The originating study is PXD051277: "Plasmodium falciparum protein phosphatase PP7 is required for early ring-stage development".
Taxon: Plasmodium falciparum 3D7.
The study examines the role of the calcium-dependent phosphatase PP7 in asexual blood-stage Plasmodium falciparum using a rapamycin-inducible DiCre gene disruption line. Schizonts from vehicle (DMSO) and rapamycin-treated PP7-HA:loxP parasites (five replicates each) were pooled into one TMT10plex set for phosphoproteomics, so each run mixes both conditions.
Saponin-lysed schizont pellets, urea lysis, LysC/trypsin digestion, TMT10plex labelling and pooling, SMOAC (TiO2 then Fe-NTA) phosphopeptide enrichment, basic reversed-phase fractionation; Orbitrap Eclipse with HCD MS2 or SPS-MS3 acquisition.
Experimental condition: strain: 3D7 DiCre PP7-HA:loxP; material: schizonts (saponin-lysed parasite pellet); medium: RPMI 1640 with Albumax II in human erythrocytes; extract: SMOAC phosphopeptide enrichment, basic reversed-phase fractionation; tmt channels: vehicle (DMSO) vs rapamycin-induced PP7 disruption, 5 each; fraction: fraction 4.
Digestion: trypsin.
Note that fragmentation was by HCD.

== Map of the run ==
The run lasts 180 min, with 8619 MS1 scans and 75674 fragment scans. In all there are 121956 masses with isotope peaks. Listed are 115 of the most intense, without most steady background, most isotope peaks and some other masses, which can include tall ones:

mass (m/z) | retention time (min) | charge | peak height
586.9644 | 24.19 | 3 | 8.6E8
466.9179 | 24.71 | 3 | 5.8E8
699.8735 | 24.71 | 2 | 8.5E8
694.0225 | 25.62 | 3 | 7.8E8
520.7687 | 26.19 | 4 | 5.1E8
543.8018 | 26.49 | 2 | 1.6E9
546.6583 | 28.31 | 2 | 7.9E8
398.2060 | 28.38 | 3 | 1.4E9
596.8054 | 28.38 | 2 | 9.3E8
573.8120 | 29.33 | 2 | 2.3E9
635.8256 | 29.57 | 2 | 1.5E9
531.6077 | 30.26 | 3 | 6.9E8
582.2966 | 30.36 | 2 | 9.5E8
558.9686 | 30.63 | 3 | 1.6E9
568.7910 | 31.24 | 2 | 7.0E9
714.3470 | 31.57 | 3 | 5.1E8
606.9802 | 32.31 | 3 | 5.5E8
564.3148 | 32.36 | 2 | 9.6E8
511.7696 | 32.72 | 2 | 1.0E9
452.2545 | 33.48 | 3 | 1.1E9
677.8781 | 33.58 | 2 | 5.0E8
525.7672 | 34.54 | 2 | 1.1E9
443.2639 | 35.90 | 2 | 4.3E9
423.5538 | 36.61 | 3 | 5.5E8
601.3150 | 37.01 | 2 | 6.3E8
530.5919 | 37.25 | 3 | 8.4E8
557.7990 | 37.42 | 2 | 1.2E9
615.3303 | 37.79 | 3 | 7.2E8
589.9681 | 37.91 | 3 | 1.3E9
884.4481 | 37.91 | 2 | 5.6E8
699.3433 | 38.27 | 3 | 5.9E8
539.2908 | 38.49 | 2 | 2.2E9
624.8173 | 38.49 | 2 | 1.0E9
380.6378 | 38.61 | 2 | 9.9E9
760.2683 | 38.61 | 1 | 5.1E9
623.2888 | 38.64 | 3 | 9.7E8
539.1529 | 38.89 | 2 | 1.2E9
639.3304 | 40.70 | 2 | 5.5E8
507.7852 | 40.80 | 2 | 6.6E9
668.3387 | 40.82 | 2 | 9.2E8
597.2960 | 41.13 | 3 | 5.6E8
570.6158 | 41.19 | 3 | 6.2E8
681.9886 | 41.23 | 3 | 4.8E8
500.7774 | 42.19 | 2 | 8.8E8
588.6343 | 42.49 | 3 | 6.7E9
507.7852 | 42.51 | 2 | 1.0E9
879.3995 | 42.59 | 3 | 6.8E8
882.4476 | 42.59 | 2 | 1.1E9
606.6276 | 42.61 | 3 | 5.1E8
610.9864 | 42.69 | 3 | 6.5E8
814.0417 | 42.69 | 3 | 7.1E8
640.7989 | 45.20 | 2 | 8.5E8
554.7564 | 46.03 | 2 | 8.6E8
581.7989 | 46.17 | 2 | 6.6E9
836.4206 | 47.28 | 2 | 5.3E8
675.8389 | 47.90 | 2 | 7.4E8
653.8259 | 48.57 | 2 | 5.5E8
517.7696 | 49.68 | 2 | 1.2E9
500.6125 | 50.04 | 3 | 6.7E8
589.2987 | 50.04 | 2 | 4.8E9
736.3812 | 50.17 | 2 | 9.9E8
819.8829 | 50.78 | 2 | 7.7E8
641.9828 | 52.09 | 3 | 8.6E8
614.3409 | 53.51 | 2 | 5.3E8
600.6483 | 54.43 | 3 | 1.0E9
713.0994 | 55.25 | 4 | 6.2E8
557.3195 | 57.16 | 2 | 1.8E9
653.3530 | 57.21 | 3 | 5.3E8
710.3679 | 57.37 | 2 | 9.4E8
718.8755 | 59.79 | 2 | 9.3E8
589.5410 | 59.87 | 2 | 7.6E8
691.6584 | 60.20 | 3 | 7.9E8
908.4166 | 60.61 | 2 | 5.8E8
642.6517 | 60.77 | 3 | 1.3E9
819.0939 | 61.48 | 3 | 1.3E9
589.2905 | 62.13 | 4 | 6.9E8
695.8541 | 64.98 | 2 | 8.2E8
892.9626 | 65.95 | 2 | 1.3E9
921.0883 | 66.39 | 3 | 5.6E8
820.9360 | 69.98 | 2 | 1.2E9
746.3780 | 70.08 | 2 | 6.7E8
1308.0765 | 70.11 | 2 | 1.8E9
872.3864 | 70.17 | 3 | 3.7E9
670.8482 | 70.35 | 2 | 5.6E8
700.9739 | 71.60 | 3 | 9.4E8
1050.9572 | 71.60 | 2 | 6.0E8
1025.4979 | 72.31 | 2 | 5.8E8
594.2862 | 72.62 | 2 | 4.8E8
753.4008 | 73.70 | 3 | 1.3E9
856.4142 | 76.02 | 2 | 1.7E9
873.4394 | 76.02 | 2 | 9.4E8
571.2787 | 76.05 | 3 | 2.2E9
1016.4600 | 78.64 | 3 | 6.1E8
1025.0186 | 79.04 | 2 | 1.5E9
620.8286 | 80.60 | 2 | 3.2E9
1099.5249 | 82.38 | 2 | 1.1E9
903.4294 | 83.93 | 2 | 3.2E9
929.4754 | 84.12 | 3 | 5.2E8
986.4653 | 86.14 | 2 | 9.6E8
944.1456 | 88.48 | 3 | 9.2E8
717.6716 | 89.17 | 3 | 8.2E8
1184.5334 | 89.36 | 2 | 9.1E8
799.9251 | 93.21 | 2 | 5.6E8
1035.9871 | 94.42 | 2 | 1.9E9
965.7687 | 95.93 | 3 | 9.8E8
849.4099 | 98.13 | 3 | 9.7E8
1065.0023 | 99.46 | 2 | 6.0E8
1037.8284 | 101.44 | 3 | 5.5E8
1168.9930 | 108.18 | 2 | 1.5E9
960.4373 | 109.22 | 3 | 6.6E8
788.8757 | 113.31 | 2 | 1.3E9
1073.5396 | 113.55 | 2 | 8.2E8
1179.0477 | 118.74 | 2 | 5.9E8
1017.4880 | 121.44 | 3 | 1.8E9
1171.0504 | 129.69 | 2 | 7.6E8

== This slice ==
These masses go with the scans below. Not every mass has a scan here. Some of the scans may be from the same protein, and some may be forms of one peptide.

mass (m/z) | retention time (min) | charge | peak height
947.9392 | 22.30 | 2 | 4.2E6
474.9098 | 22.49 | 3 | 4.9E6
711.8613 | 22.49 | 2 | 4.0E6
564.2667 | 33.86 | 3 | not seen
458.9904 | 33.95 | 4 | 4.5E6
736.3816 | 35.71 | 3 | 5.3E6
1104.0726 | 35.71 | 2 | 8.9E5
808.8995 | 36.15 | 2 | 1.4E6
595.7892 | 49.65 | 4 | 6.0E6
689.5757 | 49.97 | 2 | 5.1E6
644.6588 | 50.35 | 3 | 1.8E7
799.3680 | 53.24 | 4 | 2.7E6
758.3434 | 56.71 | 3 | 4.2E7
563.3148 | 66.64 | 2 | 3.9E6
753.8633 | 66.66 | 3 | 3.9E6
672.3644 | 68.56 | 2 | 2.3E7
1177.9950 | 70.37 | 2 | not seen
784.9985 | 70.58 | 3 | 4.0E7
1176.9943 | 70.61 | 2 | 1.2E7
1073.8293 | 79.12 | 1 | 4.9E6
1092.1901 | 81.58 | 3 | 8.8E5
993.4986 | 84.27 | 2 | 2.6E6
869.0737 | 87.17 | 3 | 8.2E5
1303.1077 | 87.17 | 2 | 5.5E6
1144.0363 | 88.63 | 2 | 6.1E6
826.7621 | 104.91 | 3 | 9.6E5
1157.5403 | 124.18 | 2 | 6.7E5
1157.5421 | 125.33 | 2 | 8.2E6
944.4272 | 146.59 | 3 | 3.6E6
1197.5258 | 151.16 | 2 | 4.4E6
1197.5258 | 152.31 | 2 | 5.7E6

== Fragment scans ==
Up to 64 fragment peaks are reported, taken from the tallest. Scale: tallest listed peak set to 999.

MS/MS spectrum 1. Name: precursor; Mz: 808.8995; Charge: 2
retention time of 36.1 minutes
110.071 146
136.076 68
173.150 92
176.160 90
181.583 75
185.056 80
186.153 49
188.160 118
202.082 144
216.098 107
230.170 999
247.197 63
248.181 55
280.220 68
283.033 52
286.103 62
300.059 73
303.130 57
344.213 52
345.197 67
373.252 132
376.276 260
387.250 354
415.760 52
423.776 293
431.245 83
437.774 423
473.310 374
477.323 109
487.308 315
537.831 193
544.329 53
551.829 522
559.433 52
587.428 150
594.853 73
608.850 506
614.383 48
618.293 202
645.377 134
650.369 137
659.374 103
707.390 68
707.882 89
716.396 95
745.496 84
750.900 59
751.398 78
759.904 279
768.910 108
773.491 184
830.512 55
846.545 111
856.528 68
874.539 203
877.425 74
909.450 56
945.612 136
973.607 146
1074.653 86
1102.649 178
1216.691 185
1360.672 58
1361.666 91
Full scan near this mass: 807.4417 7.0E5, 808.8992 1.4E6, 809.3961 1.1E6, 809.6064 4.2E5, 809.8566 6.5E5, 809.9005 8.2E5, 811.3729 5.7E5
Best match: [+229.1629]-K[+229.1629]GETVENTNS[+79.9663] - probable, 95%
Source protein: Clustered-asparagine-rich protein (P13824)
Assignments: 202.08 [y2-H3PO4], 230.17 [intact tag], 283.03 [y2-NH3], 300.06 [y2], 303.13 [y3-H3PO4], 487.31 [b5^2], 551.83 [b6^2], 559.43 [a1], 587.43 [b1], 608.85 [b7^2], 650.37 [b8-H2O^2], 659.37 [b8^2], 707.39 [b9-H2O^2], 707.88 [b9-NH3^2], 716.40 [b9^2], 745.50 [a3], 759.90 [p-H3PO4^2], 773.49 [b3], 846.55 [a4], 856.53 [b4-H2O], 874.54 [b4], 945.61 [a5], 973.61 [b5], 1074.65 [a6], 1102.65 [b6], 1216.69 [b7]

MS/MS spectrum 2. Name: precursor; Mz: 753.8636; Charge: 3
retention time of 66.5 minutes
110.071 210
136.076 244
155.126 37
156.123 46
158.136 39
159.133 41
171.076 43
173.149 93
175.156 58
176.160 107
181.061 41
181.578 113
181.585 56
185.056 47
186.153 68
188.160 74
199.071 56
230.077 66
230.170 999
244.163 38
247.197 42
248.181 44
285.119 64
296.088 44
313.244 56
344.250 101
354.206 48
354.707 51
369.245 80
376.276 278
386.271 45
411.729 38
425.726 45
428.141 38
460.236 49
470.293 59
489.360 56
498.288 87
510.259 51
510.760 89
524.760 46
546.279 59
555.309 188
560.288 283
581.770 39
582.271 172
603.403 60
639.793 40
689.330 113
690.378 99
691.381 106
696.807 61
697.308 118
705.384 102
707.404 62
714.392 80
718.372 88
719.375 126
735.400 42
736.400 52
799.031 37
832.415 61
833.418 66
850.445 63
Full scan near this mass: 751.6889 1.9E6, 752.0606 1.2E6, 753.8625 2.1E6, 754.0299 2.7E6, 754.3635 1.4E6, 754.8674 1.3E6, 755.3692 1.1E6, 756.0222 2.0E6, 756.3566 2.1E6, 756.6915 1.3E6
Best match: unidentified

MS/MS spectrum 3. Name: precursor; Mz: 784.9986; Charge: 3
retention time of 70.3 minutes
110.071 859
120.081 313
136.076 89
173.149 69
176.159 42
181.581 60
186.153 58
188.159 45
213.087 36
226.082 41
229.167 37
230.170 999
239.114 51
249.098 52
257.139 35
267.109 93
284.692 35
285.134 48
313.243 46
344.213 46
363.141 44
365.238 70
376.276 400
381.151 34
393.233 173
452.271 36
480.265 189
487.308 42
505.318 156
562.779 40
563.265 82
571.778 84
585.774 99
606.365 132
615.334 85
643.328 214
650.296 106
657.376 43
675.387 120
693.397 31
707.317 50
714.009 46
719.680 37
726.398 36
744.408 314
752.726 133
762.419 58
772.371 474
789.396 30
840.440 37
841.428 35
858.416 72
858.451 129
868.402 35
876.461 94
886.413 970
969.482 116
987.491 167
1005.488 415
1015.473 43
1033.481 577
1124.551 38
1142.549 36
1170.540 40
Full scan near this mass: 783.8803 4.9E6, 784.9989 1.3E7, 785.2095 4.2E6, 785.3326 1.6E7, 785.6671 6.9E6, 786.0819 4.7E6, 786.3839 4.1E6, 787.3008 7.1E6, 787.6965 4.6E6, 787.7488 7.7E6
Best match: [+229.1629]-YSYENFHENS[+79.9663]S[+79.9663]TEK[+229.1629] - confident, 98%
Source protein: CTP synthase (PF3D7_1410200, Q8ILZ3)
Assignments: 110.07 [imm H], 120.08 [imm F], 136.08 [imm Y], 230.17 [intact tag], 239.11 [int. HE-CO], 249.10 [int. HE-H2O], 257.14 [int. FH-CO], 267.11 [int. HE], 285.13 [int. FH], 363.14 [int. HEN-H2O], 365.24 [a1], 376.28 [y1], 381.15 [int. HEN], 393.23 [b1], 452.27 [a2], 480.27 [b2], 487.31 [y2-H2O], 505.32 [y2], 585.77 [b7^2], 606.37 [y3], 615.33 [a3], 643.33 [b3], 650.30 [b8^2], 675.39 [y4-H3PO4], 707.32 [b9^2], 772.37 [b4], 858.42 [a5], 868.40 [b5-H2O], 886.41 [b5], 1005.49 [a6], 1015.47 [b6-H2O], 1033.48 [b6], 1142.55 [a7], 1170.54 [b7]

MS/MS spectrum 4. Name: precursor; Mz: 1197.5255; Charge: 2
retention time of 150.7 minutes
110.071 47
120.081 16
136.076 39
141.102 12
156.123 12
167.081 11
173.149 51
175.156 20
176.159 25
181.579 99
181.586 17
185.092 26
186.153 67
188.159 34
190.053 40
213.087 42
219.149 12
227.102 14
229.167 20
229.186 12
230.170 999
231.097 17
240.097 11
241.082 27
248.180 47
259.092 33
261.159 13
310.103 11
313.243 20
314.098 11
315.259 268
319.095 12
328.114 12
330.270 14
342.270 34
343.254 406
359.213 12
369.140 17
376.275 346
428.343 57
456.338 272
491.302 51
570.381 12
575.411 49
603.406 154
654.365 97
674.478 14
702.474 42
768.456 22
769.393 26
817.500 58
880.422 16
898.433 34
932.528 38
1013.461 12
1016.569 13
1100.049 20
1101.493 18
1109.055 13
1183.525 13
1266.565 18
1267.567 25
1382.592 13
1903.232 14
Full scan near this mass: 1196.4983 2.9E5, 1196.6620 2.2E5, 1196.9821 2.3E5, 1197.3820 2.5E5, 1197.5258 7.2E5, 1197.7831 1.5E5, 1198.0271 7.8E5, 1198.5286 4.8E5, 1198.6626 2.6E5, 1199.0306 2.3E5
Best match: [+229.1629]-IIFVDDT[+79.9663]TS[+79.9663]DEDYDK[+229.1629] - possible, 55%; alternatively [+229.1629]-IIFVDDT[+79.9663]T[+79.9663]SDEDYDK[+229.1629] - possible, 40%
Positional isomers that this scan does not fully resolve.
Source protein: CTP synthase (PF3D7_1410200, Q8ILZ3)
Assignments under the best match: 120.08 [imm F], 136.08 [imm Y], 230.17 [intact tag], 261.16 [int. IF], 315.26 [a1], 343.25 [b1], 376.28 [y1], 428.34 [a2], 456.34 [b2], 491.30 [y2], 575.41 [a3], 603.41 [b3], 654.37 [y3], 674.48 [a4], 702.47 [b4], 769.39 [y4], 817.50 [b5], 880.42 [y5-H2O], 898.43 [y5], 932.53 [b6], 1013.46 [y6], 1183.53 [y8-H3PO4]

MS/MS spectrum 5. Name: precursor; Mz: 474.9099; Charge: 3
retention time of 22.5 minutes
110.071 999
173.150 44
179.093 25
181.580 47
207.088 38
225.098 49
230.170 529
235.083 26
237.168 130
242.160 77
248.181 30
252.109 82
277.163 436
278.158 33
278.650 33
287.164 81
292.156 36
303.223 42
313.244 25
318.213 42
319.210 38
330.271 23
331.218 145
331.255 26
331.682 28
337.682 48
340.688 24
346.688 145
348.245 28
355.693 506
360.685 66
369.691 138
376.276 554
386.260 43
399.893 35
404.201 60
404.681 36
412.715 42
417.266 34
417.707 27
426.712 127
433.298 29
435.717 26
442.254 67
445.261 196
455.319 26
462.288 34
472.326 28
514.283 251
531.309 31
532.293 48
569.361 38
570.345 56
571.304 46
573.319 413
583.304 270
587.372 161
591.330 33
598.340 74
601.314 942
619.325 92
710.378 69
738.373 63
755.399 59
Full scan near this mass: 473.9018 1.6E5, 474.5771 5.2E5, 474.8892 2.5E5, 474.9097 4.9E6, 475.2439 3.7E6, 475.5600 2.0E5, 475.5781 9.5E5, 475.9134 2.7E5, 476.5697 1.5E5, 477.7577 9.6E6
Best match: [+229.1629]-TNSS[+79.9663]HNPK[+229.1629] - probable, 90%; alternatively [+229.1629]-TNS[+79.9663]SHNPK[+229.1629] - unlikely, 10%
Positional isomers that this scan does not fully resolve.
Source protein: CTP synthase (PF3D7_1410200, Q8ILZ3)
Assignments under the best match: 110.07 [imm H], 230.17 [intact tag], 237.17 [y2^2], 252.11 [int. HN], 303.22 [a1], 331.22 [b1], 369.69 [b5-H3PO4^2], 376.28 [y1], 417.27 [a2], 426.71 [b6-H3PO4^2], 442.25 [p-H3PO4^3], 445.26 [b2], 455.32 [y2-H2O], 514.28 [b3-H2O], 532.29 [b3], 569.36 [y3-H2O], 570.35 [y3-NH3], 587.37 [y3], 601.31 [b4-H3PO4], 738.37 [b5-H3PO4]

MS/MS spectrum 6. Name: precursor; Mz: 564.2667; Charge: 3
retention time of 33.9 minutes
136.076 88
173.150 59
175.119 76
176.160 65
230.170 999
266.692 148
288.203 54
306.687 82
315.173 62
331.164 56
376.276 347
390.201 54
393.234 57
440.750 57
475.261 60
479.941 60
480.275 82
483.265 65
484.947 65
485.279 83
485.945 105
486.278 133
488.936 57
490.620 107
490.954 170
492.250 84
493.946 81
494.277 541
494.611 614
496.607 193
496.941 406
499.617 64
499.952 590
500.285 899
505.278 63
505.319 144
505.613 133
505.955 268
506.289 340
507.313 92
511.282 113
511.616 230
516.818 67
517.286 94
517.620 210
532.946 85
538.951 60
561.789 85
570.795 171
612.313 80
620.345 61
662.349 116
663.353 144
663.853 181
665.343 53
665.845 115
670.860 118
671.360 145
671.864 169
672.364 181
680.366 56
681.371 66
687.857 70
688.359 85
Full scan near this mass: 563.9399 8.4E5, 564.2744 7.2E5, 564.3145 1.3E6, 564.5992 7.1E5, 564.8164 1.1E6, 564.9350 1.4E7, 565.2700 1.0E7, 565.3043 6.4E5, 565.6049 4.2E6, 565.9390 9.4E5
Best match: unidentified

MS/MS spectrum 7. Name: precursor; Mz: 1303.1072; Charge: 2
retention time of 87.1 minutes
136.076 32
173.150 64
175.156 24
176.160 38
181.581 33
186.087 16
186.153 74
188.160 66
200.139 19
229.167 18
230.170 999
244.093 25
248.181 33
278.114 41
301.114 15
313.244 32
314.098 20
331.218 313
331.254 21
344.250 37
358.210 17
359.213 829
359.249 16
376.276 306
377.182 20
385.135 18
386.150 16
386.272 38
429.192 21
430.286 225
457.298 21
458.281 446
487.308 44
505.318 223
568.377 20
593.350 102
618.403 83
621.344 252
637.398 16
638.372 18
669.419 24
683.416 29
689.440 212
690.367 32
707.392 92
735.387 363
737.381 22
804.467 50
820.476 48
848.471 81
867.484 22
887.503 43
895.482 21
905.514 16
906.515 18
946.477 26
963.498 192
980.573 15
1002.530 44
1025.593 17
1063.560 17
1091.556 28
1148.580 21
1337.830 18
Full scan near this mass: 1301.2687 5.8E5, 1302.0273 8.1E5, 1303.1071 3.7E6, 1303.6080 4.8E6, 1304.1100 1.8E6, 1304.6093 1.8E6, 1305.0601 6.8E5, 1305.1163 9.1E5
Best match: [+229.1629]-EVYNIDQGQNDDT[+79.9663]DAIEK[+229.1629] - confident, 99%
Source protein: AP-4 complex subunit epsilon, putative (PF3D7_0904100, Q8I3A8)
Assignments: 136.08 [imm Y], 186.09 [int. QG], 230.17 [intact tag], 244.09 [int. DQ], 278.11 [int. YN], 301.11 [int. DQG], 331.22 [a1], 359.21 [b1], 359.25 [y1-NH3], 376.28 [y1], 377.18 [int. VYN], 430.29 [a2], 458.28 [b2], 487.31 [y2-H2O], 505.32 [y2], 593.35 [a3], 618.40 [y3], 621.34 [b3], 689.44 [y4], 707.39 [a4], 735.39 [b4], 804.47 [y5], 820.48 [a5], 848.47 [b5], 887.50 [y6-H3PO4], 946.48 [b6-NH3], 963.50 [b6], 1002.53 [y7-H3PO4], 1063.56 [a7], 1091.56 [b7], 1148.58 [b8]

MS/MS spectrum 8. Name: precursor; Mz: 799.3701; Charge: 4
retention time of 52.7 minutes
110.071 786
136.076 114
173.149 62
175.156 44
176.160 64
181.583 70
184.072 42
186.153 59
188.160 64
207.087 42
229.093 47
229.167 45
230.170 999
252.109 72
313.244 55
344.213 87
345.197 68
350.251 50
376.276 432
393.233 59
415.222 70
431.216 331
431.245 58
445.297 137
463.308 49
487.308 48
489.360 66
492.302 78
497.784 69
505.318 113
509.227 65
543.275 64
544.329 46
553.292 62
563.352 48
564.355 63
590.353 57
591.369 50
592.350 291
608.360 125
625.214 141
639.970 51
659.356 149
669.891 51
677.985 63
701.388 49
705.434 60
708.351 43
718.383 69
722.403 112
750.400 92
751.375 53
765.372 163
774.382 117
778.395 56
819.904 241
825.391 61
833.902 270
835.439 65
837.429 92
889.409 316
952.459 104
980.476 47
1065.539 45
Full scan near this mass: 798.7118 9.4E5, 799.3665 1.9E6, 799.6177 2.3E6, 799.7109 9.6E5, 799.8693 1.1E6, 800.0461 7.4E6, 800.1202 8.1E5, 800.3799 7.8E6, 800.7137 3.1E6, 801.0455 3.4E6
Best match: [+229.1629]-NSLDDDERIQNHHNNLDDNYS[+79.9663]K[+229.1629] - confident, 99%
Source protein: Uncharacterized protein (PF3D7_1237200, Q8I551)
Assignments: 110.07 [imm H], 136.08 [imm Y], 229.09 [int. NN], 230.17 [intact tag], 252.11 [int. NH], 344.21 [b1], 376.28 [y1], 431.25 [b2], 445.30 [y2-H3PO4], 543.28 [y2], 544.33 [b3], 608.36 [y3-H3PO4], 639.97 [b14^3], 659.36 [b4], 677.99 [b15^3], 708.35 [b10^2], 722.40 [y4-H3PO4], 765.37 [b11^2], 774.38 [b5], 825.39 [b12-NH3^2], 833.90 [b12^2], 837.43 [y5-H3PO4], 889.41 [b6], 952.46 [y6-H3PO4], 1065.54 [y7-H3PO4]

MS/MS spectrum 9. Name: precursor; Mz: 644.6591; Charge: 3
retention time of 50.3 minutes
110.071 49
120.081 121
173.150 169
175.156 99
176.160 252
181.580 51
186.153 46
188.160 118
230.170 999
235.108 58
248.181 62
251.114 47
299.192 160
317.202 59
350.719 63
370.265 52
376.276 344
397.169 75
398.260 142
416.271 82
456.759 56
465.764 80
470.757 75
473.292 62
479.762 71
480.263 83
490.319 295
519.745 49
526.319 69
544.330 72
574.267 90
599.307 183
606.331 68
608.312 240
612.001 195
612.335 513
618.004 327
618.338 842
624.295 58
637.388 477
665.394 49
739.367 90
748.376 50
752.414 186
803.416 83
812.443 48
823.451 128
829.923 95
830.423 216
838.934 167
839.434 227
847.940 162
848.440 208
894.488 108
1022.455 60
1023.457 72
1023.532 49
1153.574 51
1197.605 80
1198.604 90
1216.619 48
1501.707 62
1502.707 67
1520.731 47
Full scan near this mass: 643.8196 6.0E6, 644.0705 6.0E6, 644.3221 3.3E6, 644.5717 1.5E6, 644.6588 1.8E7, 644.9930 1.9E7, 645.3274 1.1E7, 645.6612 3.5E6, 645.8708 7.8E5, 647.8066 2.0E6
Best match: [+229.1629]-S[+79.9663]VQREEAADFNK[+229.1629] - confident, 99%
Source protein: AP-4 complex subunit epsilon, putative (PF3D7_0904100, Q8I3A8)
Assignments: 120.08 [imm F], 230.17 [intact tag], 376.28 [y1], 397.17 [b1], 398.26 [b2-H3PO4], 470.76 [b6-H3PO4^2], 473.29 [y2-NH3], 490.32 [y2], 519.75 [b6^2], 526.32 [b3-H3PO4], 599.31 [b9-H3PO4^2], 612.00 [p-H3PO4^3], 624.30 [b3], 637.39 [y3], 752.41 [y4], 823.45 [y5], 894.49 [y6], 1023.53 [y7], 1197.61 [b9-H3PO4], 1198.60 [b9-H3PO4 M+1]

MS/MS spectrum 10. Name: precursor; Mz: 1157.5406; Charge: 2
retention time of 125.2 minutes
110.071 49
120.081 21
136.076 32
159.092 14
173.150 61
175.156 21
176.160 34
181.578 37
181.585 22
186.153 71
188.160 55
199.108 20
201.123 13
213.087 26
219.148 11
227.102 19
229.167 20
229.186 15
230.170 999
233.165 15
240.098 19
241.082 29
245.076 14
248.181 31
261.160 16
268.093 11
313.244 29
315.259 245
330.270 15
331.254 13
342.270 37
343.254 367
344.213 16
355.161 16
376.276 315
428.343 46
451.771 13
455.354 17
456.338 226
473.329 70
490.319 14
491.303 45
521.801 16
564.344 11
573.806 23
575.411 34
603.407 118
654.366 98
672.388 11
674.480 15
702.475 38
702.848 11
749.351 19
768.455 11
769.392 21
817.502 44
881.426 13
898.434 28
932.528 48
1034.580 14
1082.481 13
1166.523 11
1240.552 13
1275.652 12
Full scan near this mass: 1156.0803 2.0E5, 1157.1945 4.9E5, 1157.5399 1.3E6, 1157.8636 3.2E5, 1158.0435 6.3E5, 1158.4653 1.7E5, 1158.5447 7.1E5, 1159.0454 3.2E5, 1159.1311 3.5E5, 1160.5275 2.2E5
Best match: [+229.1629]-IIFVDDTTS[+79.9663]DEDYDK[+229.1629] - likely, 70%; alternatively [+229.1629]-IIFVDDT[+79.9663]TSDEDYDK[+229.1629] - unlikely, 15%; alternatively [+229.1629]-IIFVDDTT[+79.9663]SDEDYDK[+229.1629] - unlikely, 15%
Positional isomers that this scan does not fully resolve.
Source protein: CTP synthase (PF3D7_1410200, Q8ILZ3)
Assignments under the best match: 120.08 [imm F], 136.08 [imm Y], 230.17 [intact tag], 233.17 [int. IF-CO], 245.08 [int. DE], 261.16 [int. IF], 315.26 [a1], 343.25 [b1], 376.28 [y1], 428.34 [a2], 456.34 [b2], 491.30 [y2], 575.41 [a3], 603.41 [b3], 654.37 [y3], 674.48 [a4], 702.48 [b4], 769.39 [y4], 817.50 [b5], 898.43 [y5], 932.53 [b6], 1082.48 [y7-H3PO4]

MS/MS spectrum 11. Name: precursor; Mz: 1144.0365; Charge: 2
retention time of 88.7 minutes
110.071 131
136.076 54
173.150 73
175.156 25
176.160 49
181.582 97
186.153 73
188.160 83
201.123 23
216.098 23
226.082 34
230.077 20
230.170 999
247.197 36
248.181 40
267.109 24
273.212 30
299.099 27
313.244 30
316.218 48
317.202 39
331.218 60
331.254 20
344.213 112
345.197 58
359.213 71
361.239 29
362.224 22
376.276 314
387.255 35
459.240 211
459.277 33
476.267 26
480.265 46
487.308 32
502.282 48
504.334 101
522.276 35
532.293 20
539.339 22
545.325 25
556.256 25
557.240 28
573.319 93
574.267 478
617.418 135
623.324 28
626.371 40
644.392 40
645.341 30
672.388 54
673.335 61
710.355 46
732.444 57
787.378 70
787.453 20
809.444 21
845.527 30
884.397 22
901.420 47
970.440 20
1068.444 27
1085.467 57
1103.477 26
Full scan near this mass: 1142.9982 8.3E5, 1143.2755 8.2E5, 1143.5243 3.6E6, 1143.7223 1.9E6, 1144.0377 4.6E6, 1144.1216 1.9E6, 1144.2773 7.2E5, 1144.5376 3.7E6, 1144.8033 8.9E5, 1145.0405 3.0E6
Best match: [+229.1629]-NDDVNNS[+79.9663]DMQIDLQK[+229.1629] - confident, 99%
Source protein: AP-4 complex subunit epsilon, putative (PF3D7_0904100, Q8I3A8)
Assignments: 230.17 [intact tag], 316.22 [a1], 344.21 [b1], 376.28 [y1], 459.24 [b2], 487.31 [y2-NH3], 504.33 [y2], 556.26 [b3-H2O], 557.24 [b3-NH3], 574.27 [b3], 617.42 [y3], 645.34 [a4], 673.34 [b4], 732.44 [y4], 787.38 [b5], 845.53 [y5], 884.40 [b6-NH3], 901.42 [b6], 970.44 [b7-H3PO4], 1085.47 [b8-H3PO4]

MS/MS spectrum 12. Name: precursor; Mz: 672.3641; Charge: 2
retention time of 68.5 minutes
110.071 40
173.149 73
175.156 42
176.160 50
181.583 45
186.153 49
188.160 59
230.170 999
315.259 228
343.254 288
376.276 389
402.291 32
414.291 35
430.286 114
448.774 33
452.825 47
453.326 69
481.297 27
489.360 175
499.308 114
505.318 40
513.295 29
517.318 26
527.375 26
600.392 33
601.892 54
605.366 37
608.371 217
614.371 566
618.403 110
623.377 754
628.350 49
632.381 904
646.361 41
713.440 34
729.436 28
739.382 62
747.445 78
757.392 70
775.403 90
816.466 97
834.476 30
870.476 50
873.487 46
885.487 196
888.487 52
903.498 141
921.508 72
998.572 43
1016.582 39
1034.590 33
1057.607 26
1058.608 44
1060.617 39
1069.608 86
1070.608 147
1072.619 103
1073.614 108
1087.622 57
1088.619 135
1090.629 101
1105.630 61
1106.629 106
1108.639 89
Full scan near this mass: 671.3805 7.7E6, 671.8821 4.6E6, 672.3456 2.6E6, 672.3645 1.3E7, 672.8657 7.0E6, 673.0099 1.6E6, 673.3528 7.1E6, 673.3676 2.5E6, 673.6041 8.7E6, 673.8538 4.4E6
Best match: [+229.1629]-LS[+79.9663]SEEIK[+229.1629] - probable, 90%
Assignments: 230.17 [intact tag], 315.26 [a1], 343.25 [b1], 376.28 [y1], 489.36 [y2], 499.31 [b3-H3PO4], 600.39 [y3-H2O], 618.40 [y3], 623.38 [p-H3PO4^2], 628.35 [b4-H3PO4], 729.44 [y4-H2O], 747.45 [y4], 757.39 [b5-H3PO4], 816.47 [y5-H2O], 834.48 [y5], 870.48 [b6-H3PO4], 903.50 [y6-H3PO4]

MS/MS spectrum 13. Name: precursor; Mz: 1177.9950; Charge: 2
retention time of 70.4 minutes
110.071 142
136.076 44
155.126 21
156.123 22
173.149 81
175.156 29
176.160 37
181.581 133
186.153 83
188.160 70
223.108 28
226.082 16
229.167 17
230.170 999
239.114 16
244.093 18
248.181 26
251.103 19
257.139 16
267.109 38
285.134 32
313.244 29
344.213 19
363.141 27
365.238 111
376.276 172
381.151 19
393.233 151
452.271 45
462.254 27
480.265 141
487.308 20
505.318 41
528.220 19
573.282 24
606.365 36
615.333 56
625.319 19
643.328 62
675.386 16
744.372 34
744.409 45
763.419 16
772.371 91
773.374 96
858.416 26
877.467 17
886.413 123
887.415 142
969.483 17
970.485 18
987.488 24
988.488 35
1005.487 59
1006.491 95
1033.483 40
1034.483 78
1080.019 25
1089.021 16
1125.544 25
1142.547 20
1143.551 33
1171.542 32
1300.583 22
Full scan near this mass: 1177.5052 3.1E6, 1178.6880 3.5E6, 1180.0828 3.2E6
Best match: [+229.1629]-YSYENFHENS[+79.9663]S[+79.9663]TEK[+229.1629] with an M+2 precursor - probable, 90%
Source protein: CTP synthase (PF3D7_1410200, Q8ILZ3)
Assignments: 110.07 [imm H], 136.08 [imm Y], 230.17 [intact tag], 363.14 [int. HEN-H2O], 365.24 [a1], 376.28 [y1], 381.15 [int. HEN], 393.23 [b1], 452.27 [a2], 462.25 [b2-H2O], 480.27 [b2], 487.31 [y2-H2O], 505.32 [y2], 528.22 [int. ENFH], 606.37 [y3], 615.33 [a3], 625.32 [b3-H2O], 643.33 [b3], 675.39 [y4-H3PO4], 744.37 [a4], 772.37 [b4], 773.37 [b4 M+1], 858.42 [a5], 886.41 [b5], 887.42 [b5 M+1], 1005.49 [a6], 1006.49 [a6 M+1], 1033.48 [b6], 1034.48 [b6 M+1]

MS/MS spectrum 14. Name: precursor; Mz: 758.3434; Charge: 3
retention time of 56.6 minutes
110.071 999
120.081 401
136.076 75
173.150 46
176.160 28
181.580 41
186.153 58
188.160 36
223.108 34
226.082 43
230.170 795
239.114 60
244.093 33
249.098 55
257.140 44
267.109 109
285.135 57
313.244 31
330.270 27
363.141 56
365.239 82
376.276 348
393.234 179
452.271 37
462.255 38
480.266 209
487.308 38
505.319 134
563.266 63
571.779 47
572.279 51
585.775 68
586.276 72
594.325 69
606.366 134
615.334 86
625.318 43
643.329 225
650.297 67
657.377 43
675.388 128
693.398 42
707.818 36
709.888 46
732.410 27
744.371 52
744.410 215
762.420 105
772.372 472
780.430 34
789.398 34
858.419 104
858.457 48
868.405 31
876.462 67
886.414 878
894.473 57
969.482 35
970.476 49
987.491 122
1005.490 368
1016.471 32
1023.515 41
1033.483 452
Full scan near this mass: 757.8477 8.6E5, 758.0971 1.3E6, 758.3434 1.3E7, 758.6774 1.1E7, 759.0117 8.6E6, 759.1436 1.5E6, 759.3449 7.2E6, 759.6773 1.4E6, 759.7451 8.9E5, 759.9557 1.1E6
Against scan 3, the neutral mass is about 79.97 Da lighter. Recurring here: scan 3's b4, b5, b6, b7^2, b8^2, y1, y2 and y3.
Best match: [+229.1629]-YSYENFHENS[+79.9663]STEK[+229.1629] - likely, 80%; alternatively [+229.1629]-YSYENFHENSS[+79.9663]TEK[+229.1629] - unlikely, 15%
Positional isomers that this scan does not fully resolve.
Source protein: CTP synthase (PF3D7_1410200, Q8ILZ3)
Assignments under the best match: 110.07 [imm H], 120.08 [imm F], 136.08 [imm Y], 226.08 [int. EN-H2O], 230.17 [intact tag], 239.11 [int. HE-CO], 244.09 [int. EN], 249.10 [int. HE-H2O], 257.14 [int. FH-CO], 267.11 [int. HE], 285.14 [int. FH], 365.24 [a1], 376.28 [y1], 393.23 [b1], 452.27 [a2], 462.26 [b2-H2O], 480.27 [b2], 487.31 [y2-H2O], 505.32 [y2], 585.78 [b7^2], 586.28 [b7^2 M+1], 606.37 [y3], 615.33 [a3], 625.32 [b3-H2O], 643.33 [b3], 650.30 [b8^2], 675.39 [y4-H2O], 693.40 [y4], 762.42 [y5-H3PO4], 772.37 [b4], 858.42 [a5], 868.41 [b5-H2O], 876.46 [y6-H3PO4], 886.41 [b5], 1005.49 [a6], 1033.48 [b6]

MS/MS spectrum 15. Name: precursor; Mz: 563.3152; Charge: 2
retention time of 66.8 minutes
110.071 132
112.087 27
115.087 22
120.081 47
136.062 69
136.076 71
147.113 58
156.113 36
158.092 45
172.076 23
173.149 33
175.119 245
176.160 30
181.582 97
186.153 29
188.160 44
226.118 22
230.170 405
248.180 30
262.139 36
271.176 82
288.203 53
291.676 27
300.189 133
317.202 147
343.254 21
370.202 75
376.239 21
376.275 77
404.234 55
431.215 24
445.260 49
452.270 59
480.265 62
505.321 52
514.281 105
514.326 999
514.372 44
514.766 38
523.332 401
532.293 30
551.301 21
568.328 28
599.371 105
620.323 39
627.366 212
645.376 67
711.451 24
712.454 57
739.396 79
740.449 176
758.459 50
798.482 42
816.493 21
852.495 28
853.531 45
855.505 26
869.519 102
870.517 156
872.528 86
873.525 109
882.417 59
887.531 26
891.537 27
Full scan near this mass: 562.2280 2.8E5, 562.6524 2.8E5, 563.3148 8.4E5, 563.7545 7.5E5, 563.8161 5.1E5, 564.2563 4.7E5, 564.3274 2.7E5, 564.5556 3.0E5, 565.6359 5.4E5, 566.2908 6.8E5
Best match: [+229.1629]-SQS[+79.9663]LILR - probable, 90%
Source protein: CTP synthase (PF3D7_1410200, Q8ILZ3)
Assignments: 112.09 [imm R-NH3], 158.09 [y1-NH3], 175.12 [y1], 230.17 [intact tag], 271.18 [y2-NH3], 288.20 [y2], 317.20 [b1], 445.26 [b2], 514.28 [b3-H3PO4], 514.33 [p-H3PO4^2], 514.37 [y4], 627.37 [b4-H3PO4], 711.45 [y6-H3PO4], 740.45 [b5-H3PO4], 853.53 [b6-H3PO4]

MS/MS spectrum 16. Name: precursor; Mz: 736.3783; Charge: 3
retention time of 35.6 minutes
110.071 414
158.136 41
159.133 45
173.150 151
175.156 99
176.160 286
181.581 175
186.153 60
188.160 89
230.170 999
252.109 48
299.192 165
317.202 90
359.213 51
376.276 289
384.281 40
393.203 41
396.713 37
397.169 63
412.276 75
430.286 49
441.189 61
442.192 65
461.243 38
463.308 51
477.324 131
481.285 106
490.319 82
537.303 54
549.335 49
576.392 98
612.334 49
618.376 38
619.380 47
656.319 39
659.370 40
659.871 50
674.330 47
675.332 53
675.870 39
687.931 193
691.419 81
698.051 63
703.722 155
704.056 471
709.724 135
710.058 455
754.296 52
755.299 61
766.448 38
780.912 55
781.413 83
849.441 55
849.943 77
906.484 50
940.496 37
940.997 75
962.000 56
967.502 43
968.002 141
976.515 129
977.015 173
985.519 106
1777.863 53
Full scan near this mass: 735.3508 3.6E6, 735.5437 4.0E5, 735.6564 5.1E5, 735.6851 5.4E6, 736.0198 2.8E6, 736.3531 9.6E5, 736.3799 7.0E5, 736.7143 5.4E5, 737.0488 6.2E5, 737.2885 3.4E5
Best match: [+229.1629]-S[+79.9663]LHNEQVENRDVTK[+229.1629] - confident, 99%
Source protein: AP-4 complex subunit epsilon, putative (PF3D7_0904100, Q8I3A8)
Assignments: 110.07 [imm H], 230.17 [intact tag], 376.28 [y1], 396.71 [b5-H3PO4^2], 397.17 [b1], 412.28 [b2-H3PO4], 477.32 [y2], 481.29 [y6^2], 549.34 [b3-H3PO4], 576.39 [y3], 659.37 [y9^2], 659.87 [y9^2 M+1], 691.42 [y4], 703.72 [p-H3PO4^3], 780.91 [y11^2], 781.41 [y11^2 M+1], 849.44 [y12^2], 849.94 [y12^2 M+1]

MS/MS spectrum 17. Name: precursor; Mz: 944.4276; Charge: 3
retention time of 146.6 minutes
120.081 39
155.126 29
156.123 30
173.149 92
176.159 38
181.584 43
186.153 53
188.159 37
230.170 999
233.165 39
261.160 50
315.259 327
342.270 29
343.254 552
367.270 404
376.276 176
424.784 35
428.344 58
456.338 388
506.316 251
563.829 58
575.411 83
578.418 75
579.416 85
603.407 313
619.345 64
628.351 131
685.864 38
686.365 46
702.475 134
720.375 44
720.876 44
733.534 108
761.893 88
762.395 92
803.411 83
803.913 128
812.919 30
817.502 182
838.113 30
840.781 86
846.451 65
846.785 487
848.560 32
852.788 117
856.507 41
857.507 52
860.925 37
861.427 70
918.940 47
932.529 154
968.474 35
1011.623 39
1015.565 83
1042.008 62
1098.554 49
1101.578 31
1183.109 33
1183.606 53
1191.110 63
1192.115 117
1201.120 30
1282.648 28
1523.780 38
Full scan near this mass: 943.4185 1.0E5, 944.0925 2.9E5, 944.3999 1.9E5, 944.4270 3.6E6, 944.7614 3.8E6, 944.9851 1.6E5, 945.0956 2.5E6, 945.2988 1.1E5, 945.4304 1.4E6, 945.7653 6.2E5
Best match: [+229.1629]-IIFVDDT[+79.9663]T[+79.9663]S[+79.9663]DEDYDK[+229.1629]K[+229.1629] - confident, 99%
Source protein: CTP synthase (PF3D7_1410200, Q8ILZ3)
Assignments: 120.08 [imm F], 230.17 [intact tag], 233.17 [int. IF-CO], 261.16 [int. IF], 315.26 [a1], 343.25 [b1], 367.27 [y2^2], 376.28 [y1], 424.78 [y3^2], 428.34 [a2], 456.34 [b2], 506.32 [y4^2], 563.83 [y5^2], 575.41 [a3], 603.41 [b3], 619.35 [y6-H2O^2], 628.35 [y6^2], 685.86 [y7^2], 686.37 [y7^2 M+1], 702.48 [b4], 720.38 [y8-H3PO4^2], 720.88 [y8-H3PO4^2 M+1], 733.53 [y2], 817.50 [b5], 848.56 [y3], 932.53 [b6], 1011.62 [y4], 1015.57 [b7-H3PO4]

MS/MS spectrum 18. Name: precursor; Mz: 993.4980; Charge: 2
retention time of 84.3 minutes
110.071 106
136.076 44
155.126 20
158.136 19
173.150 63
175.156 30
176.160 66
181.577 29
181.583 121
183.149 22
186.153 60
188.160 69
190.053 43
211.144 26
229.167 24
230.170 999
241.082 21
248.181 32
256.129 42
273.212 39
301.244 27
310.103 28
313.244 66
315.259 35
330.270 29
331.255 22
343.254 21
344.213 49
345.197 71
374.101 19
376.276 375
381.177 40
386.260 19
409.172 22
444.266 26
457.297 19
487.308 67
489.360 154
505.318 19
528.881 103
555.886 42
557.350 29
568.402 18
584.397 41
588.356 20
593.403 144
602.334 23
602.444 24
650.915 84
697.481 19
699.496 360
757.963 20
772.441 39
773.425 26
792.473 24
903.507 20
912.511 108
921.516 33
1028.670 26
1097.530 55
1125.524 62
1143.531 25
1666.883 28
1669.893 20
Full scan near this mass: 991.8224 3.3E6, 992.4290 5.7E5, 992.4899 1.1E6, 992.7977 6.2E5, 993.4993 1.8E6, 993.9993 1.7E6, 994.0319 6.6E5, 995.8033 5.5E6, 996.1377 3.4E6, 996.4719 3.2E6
Best match: [+42.0106]-M[+15.9949]DS[+79.9663]VDDEK[+229.1629]PIIK[+229.1629] - confident, 99%
Source protein: CTP synthase (PF3D7_1410200, Q8ILZ3)
Assignments: 190.05 [b1], 230.17 [intact tag], 241.08 [b2-CH4SO], 374.10 [b3-H3PO4], 376.28 [y1], 489.36 [y2], 568.40 [int. K[+229.1629]PI], 584.40 [y6-H2O^2], 593.40 [y6^2], 602.33 [int. DEK[+229.1629]], 602.44 [y3], 650.92 [y7^2], 699.50 [y4], 757.96 [y9^2], 792.47 [y10-H3PO4^2]

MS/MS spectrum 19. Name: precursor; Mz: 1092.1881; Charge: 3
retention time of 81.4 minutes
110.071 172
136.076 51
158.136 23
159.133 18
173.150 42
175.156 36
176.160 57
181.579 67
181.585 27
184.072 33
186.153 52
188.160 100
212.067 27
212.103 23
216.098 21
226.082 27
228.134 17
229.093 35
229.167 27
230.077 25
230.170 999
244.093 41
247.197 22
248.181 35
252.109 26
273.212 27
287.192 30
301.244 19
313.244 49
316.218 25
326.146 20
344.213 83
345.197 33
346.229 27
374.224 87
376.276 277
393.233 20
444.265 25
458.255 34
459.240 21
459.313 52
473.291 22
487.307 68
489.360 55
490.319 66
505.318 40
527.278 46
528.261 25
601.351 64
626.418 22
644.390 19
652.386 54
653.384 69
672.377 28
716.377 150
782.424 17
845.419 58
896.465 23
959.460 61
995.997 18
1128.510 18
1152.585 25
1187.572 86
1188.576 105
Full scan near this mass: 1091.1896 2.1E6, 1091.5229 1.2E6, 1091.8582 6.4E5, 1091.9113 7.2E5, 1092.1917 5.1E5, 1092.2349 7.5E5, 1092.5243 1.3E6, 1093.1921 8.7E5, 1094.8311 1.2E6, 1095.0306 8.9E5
Best match: unassigned

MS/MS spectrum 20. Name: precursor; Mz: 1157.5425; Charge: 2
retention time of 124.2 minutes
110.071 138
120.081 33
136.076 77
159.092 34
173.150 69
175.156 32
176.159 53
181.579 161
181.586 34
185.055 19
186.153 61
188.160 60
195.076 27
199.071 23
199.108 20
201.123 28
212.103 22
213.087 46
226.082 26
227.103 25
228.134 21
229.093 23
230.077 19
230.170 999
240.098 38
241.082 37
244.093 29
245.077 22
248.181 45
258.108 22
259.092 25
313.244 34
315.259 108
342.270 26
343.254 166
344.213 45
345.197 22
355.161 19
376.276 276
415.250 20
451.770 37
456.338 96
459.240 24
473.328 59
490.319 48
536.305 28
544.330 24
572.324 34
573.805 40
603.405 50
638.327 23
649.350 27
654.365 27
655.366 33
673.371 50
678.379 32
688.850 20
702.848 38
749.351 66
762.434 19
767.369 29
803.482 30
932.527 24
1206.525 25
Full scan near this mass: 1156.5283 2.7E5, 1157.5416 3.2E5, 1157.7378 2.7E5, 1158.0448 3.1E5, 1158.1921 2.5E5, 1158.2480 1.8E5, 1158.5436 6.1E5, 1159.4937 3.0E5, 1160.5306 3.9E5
Best match: [+229.1629]-IIFVDDTTS[+79.9663]DEDYDK[+229.1629] - unlikely, 35%; alternatively [+229.1629]-IIFVDDT[+79.9663]TSDEDYDK[+229.1629] - unlikely, 25%; alternatively [+229.1629]-IIFVDDTT[+79.9663]SDEDYDK[+229.1629] - unlikely, 20%; alternatively [+229.1629]-IIFVDDTTSDEDY[+79.9663]DK[+229.1629] - unlikely, 5%
Positional isomers that this scan does not fully resolve.
Source protein: CTP synthase (PF3D7_1410200, Q8ILZ3)
Assignments under the best match: 120.08 [imm F], 136.08 [imm Y], 230.17 [intact tag], 315.26 [a1], 343.25 [b1], 376.28 [y1], 456.34 [b2], 603.41 [b3], 654.37 [y3], 932.53 [b6]

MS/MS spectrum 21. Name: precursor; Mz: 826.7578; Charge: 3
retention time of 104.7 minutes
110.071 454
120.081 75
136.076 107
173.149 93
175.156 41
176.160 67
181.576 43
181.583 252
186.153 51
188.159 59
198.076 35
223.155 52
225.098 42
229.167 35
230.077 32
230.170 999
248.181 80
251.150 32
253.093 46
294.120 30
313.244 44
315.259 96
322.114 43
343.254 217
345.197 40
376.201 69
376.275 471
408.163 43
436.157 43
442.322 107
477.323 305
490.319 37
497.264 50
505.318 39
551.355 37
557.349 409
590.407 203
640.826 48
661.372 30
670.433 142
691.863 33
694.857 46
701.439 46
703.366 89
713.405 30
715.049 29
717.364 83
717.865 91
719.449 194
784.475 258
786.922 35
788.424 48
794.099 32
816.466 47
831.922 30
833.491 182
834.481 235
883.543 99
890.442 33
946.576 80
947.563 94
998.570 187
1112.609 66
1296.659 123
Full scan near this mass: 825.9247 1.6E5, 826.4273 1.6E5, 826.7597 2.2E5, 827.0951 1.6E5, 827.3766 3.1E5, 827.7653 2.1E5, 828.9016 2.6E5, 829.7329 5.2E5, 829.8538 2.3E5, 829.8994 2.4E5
Best match: [+229.1629]-LVDINVDNS[+79.9663]DHLN[+0.9840]EITK[+229.1629] - likely, 75%; alternatively [+229.1629]-LVDINVDNS[+79.9663]DHLNEITK[+229.1629] with an M+1 precursor - unlikely, 15%
The extra dalton could be deamidation or an isotope peak.
Source protein: AP-4 complex subunit epsilon, putative (PF3D7_0904100, Q8I3A8)
Assignments under the best match: 110.07 [imm H], 223.16 [int. HL-CO], 225.10 [int. DH-CO], 230.08 [int. DN], 230.17 [intact tag], 251.15 [int. HL], 253.09 [int. DH], 315.26 [a1], 343.25 [b1], 376.28 [y1], 442.32 [b2], 477.32 [y2], 557.35 [b3], 590.41 [y3], 670.43 [b4], 691.86 [y10-H3PO4^2], 701.44 [y4-H2O], 717.36 [b11-H3PO4^2], 717.87 [b11-H3PO4^2 M+1], 719.45 [y4], 784.48 [b5], 794.10 [p-H3PO4^3], 816.47 [y5-H2O], 834.48 [y5], 883.54 [b6], 947.56 [y6], 998.57 [b7], 1112.61 [b8], 1296.66 [b10-H3PO4]

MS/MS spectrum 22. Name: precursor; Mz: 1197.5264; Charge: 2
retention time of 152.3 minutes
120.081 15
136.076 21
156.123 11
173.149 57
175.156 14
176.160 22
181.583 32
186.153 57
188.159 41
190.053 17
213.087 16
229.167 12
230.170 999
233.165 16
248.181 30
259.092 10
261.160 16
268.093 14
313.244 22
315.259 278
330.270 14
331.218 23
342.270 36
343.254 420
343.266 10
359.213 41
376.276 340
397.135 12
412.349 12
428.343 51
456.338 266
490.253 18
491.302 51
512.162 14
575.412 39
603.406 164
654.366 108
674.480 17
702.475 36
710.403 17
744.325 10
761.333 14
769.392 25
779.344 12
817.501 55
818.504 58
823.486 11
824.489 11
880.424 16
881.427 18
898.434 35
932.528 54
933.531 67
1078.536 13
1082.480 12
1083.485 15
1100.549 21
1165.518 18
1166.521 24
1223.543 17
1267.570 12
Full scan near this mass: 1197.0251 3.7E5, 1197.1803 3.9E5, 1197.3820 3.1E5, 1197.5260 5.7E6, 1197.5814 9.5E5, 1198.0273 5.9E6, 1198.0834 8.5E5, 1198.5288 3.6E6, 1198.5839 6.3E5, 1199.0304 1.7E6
Compared with scan 17, this peptide measures about 437.22 Da lighter. Shared peaks include scan 17's b1, b2, b3, b4, b5, b6 and y1.
Best match: [+229.1629]-IIFVDDT[+79.9663]TS[+79.9663]DEDYDK[+229.1629] - possible, 55%; alternatively [+229.1629]-IIFVDDTT[+79.9663]S[+79.9663]DEDYDK[+229.1629] - unlikely, 35%; alternatively [+229.1629]-IIFVDDT[+79.9663]T[+79.9663]SDEDYDK[+229.1629] - unlikely, 10%
Positional isomers that this scan does not fully resolve.
Source protein: CTP synthase (PF3D7_1410200, Q8ILZ3)
Assignments under the best match: 120.08 [imm F], 136.08 [imm Y], 230.17 [intact tag], 233.17 [int. IF-CO], 261.16 [int. IF], 315.26 [a1], 343.25 [b1], 376.28 [y1], 428.34 [a2], 456.34 [b2], 491.30 [y2], 575.41 [a3], 603.41 [b3], 654.37 [y3], 674.48 [a4], 702.48 [b4], 769.39 [y4], 817.50 [b5], 880.42 [y5-H2O], 881.43 [y5-H2O M+1], 898.43 [y5], 932.53 [b6], 1082.48 [y7-H3PO4], 1083.49 [y7-H3PO4 M+1]

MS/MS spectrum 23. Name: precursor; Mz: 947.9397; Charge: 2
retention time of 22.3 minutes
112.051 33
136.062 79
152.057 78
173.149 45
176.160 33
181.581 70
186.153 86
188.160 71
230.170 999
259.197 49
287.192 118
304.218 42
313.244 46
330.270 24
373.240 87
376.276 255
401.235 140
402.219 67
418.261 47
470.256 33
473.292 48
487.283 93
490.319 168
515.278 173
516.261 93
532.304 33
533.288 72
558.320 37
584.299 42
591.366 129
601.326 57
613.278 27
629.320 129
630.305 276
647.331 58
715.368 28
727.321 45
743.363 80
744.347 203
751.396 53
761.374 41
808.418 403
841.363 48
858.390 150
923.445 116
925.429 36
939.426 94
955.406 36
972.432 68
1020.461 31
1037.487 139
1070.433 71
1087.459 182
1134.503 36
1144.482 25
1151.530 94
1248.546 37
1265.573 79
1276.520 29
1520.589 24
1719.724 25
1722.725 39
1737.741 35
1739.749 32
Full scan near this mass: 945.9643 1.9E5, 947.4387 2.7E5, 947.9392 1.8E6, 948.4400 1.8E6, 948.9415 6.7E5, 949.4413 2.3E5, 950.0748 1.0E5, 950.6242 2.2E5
Best match: [+229.1629]-GNNN[+0.9840]NNNDGC[+57.0215]TNK[+229.1629] - likely, 65%; alternatively [+229.1629]-GN[+0.9840]NNNNNDGC[+57.0215]TNK[+229.1629] - unlikely, 20%; alternatively [+229.1629]-GNN[+0.9840]NNNNDGC[+57.0215]TNK[+229.1629] - unlikely, 15%
Positional isomers that this scan does not fully resolve.
Source protein: AP-4 complex subunit epsilon, putative (PF3D7_0904100, Q8I3A8)
Assignments under the best match: 230.17 [intact tag], 259.20 [a1], 287.19 [b1], 373.24 [a2], 376.28 [y1], 401.24 [b2], 473.29 [y2-NH3], 487.28 [a3], 490.32 [y2], 515.28 [b3], 591.37 [y3], 613.28 [b4-NH3], 630.31 [b4], 727.32 [b5-NH3], 744.35 [b5], 751.40 [y4], 808.42 [y5], 841.36 [b6-NH3], 858.39 [b6], 923.45 [y6], 939.43 [p-NH3^2], 955.41 [b7-NH3], 972.43 [b7], 1020.46 [y7-NH3], 1037.49 [y7], 1070.43 [b8-NH3], 1087.46 [b8], 1134.50 [y8-NH3], 1144.48 [b9], 1151.53 [y8], 1248.55 [y9-NH3], 1265.57 [y9]

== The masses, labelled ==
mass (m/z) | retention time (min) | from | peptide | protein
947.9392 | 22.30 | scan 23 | [+229.1629]-GNNN[+0.9840]NNNDGC[+57.0215]TNK[+229.1629] (site uncertain) | AP-4 complex subunit epsilon, putative (Q8I3A8)
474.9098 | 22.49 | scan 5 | [+229.1629]-TNSS[+79.9663]HNPK[+229.1629] (site uncertain) | CTP synthase (Q8ILZ3)
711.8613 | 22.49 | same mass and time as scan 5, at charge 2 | [+229.1629]-TNSS[+79.9663]HNPK[+229.1629] (site uncertain) | CTP synthase (Q8ILZ3)
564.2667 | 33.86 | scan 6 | no label | -
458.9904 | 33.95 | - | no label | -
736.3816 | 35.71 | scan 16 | [+229.1629]-S[+79.9663]LHNEQVENRDVTK[+229.1629] | AP-4 complex subunit epsilon, putative (Q8I3A8)
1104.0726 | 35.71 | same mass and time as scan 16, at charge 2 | [+229.1629]-S[+79.9663]LHNEQVENRDVTK[+229.1629] | AP-4 complex subunit epsilon, putative (Q8I3A8)
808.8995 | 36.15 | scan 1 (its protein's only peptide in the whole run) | [+229.1629]-K[+229.1629]GETVENTNS[+79.9663] | Clustered-asparagine-rich protein (P13824) (rests on one peptide)
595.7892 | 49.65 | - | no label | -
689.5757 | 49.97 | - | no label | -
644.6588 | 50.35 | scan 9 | [+229.1629]-S[+79.9663]VQREEAADFNK[+229.1629] | AP-4 complex subunit epsilon, putative (Q8I3A8)
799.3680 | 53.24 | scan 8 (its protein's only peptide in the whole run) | [+229.1629]-NSLDDDERIQNHHNNLDDNYS[+79.9663]K[+229.1629] | Uncharacterized protein (Q8I551) (rests on one peptide)
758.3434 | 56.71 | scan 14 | [+229.1629]-YSYENFHENS[+79.9663]STEK[+229.1629] (site uncertain) | CTP synthase (Q8ILZ3)
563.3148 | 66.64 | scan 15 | [+229.1629]-SQS[+79.9663]LILR | CTP synthase (Q8ILZ3)
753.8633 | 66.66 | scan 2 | no label | -
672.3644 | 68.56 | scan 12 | [+229.1629]-LS[+79.9663]SEEIK[+229.1629] | -
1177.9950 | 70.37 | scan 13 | [+229.1629]-YSYENFHENS[+79.9663]S[+79.9663]TEK[+229.1629] with an M+2 precursor | CTP synthase (Q8ILZ3)
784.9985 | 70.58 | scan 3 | [+229.1629]-YSYENFHENS[+79.9663]S[+79.9663]TEK[+229.1629] | CTP synthase (Q8ILZ3)
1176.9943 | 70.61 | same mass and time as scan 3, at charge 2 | [+229.1629]-YSYENFHENS[+79.9663]S[+79.9663]TEK[+229.1629] | CTP synthase (Q8ILZ3)
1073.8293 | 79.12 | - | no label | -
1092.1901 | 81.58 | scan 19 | no label | -
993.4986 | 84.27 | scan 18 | [+42.0106]-M[+15.9949]DS[+79.9663]VDDEK[+229.1629]PIIK[+229.1629] | CTP synthase (Q8ILZ3)
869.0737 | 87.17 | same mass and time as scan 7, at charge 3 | [+229.1629]-EVYNIDQGQNDDT[+79.9663]DAIEK[+229.1629] | AP-4 complex subunit epsilon, putative (Q8I3A8)
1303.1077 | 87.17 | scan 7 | [+229.1629]-EVYNIDQGQNDDT[+79.9663]DAIEK[+229.1629] | AP-4 complex subunit epsilon, putative (Q8I3A8)
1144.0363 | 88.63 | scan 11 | [+229.1629]-NDDVNNS[+79.9663]DMQIDLQK[+229.1629] | AP-4 complex subunit epsilon, putative (Q8I3A8)
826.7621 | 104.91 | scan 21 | [+229.1629]-LVDINVDNS[+79.9663]DHLN[+0.9840]EITK[+229.1629] (uncertain) | AP-4 complex subunit epsilon, putative (Q8I3A8)
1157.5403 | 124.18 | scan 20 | [+229.1629]-IIFVDDTTS[+79.9663]DEDYDK[+229.1629] (site uncertain) | CTP synthase (Q8ILZ3)
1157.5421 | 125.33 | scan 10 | [+229.1629]-IIFVDDTTS[+79.9663]DEDYDK[+229.1629] (site uncertain) | CTP synthase (Q8ILZ3)
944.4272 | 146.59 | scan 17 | [+229.1629]-IIFVDDT[+79.9663]T[+79.9663]S[+79.9663]DEDYDK[+229.1629]K[+229.1629] | CTP synthase (Q8ILZ3)
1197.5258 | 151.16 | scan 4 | [+229.1629]-IIFVDDT[+79.9663]TS[+79.9663]DEDYDK[+229.1629] (site uncertain) | CTP synthase (Q8ILZ3)
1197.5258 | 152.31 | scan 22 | [+229.1629]-IIFVDDT[+79.9663]TS[+79.9663]DEDYDK[+229.1629] (site uncertain) | CTP synthase (Q8ILZ3)

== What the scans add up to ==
- Scans 3, 4, 5, 10, 13, 14, 15, 17, 18, 20 and 22: 6 peptides of CTP synthase (PF3D7_1410200, Q8ILZ3). These scans cover residues 1-12, 387-416, 595-602 and 674-680 of its 858 residues.
- Scans 7, 9, 11, 16, 21 and 23: 6 peptides of AP-4 complex subunit epsilon, putative (PF3D7_0904100, Q8I3A8). These scans cover residues 596-610, 874-891, 960-971, 1212-1225 and 1232-1261 of its 1388 residues.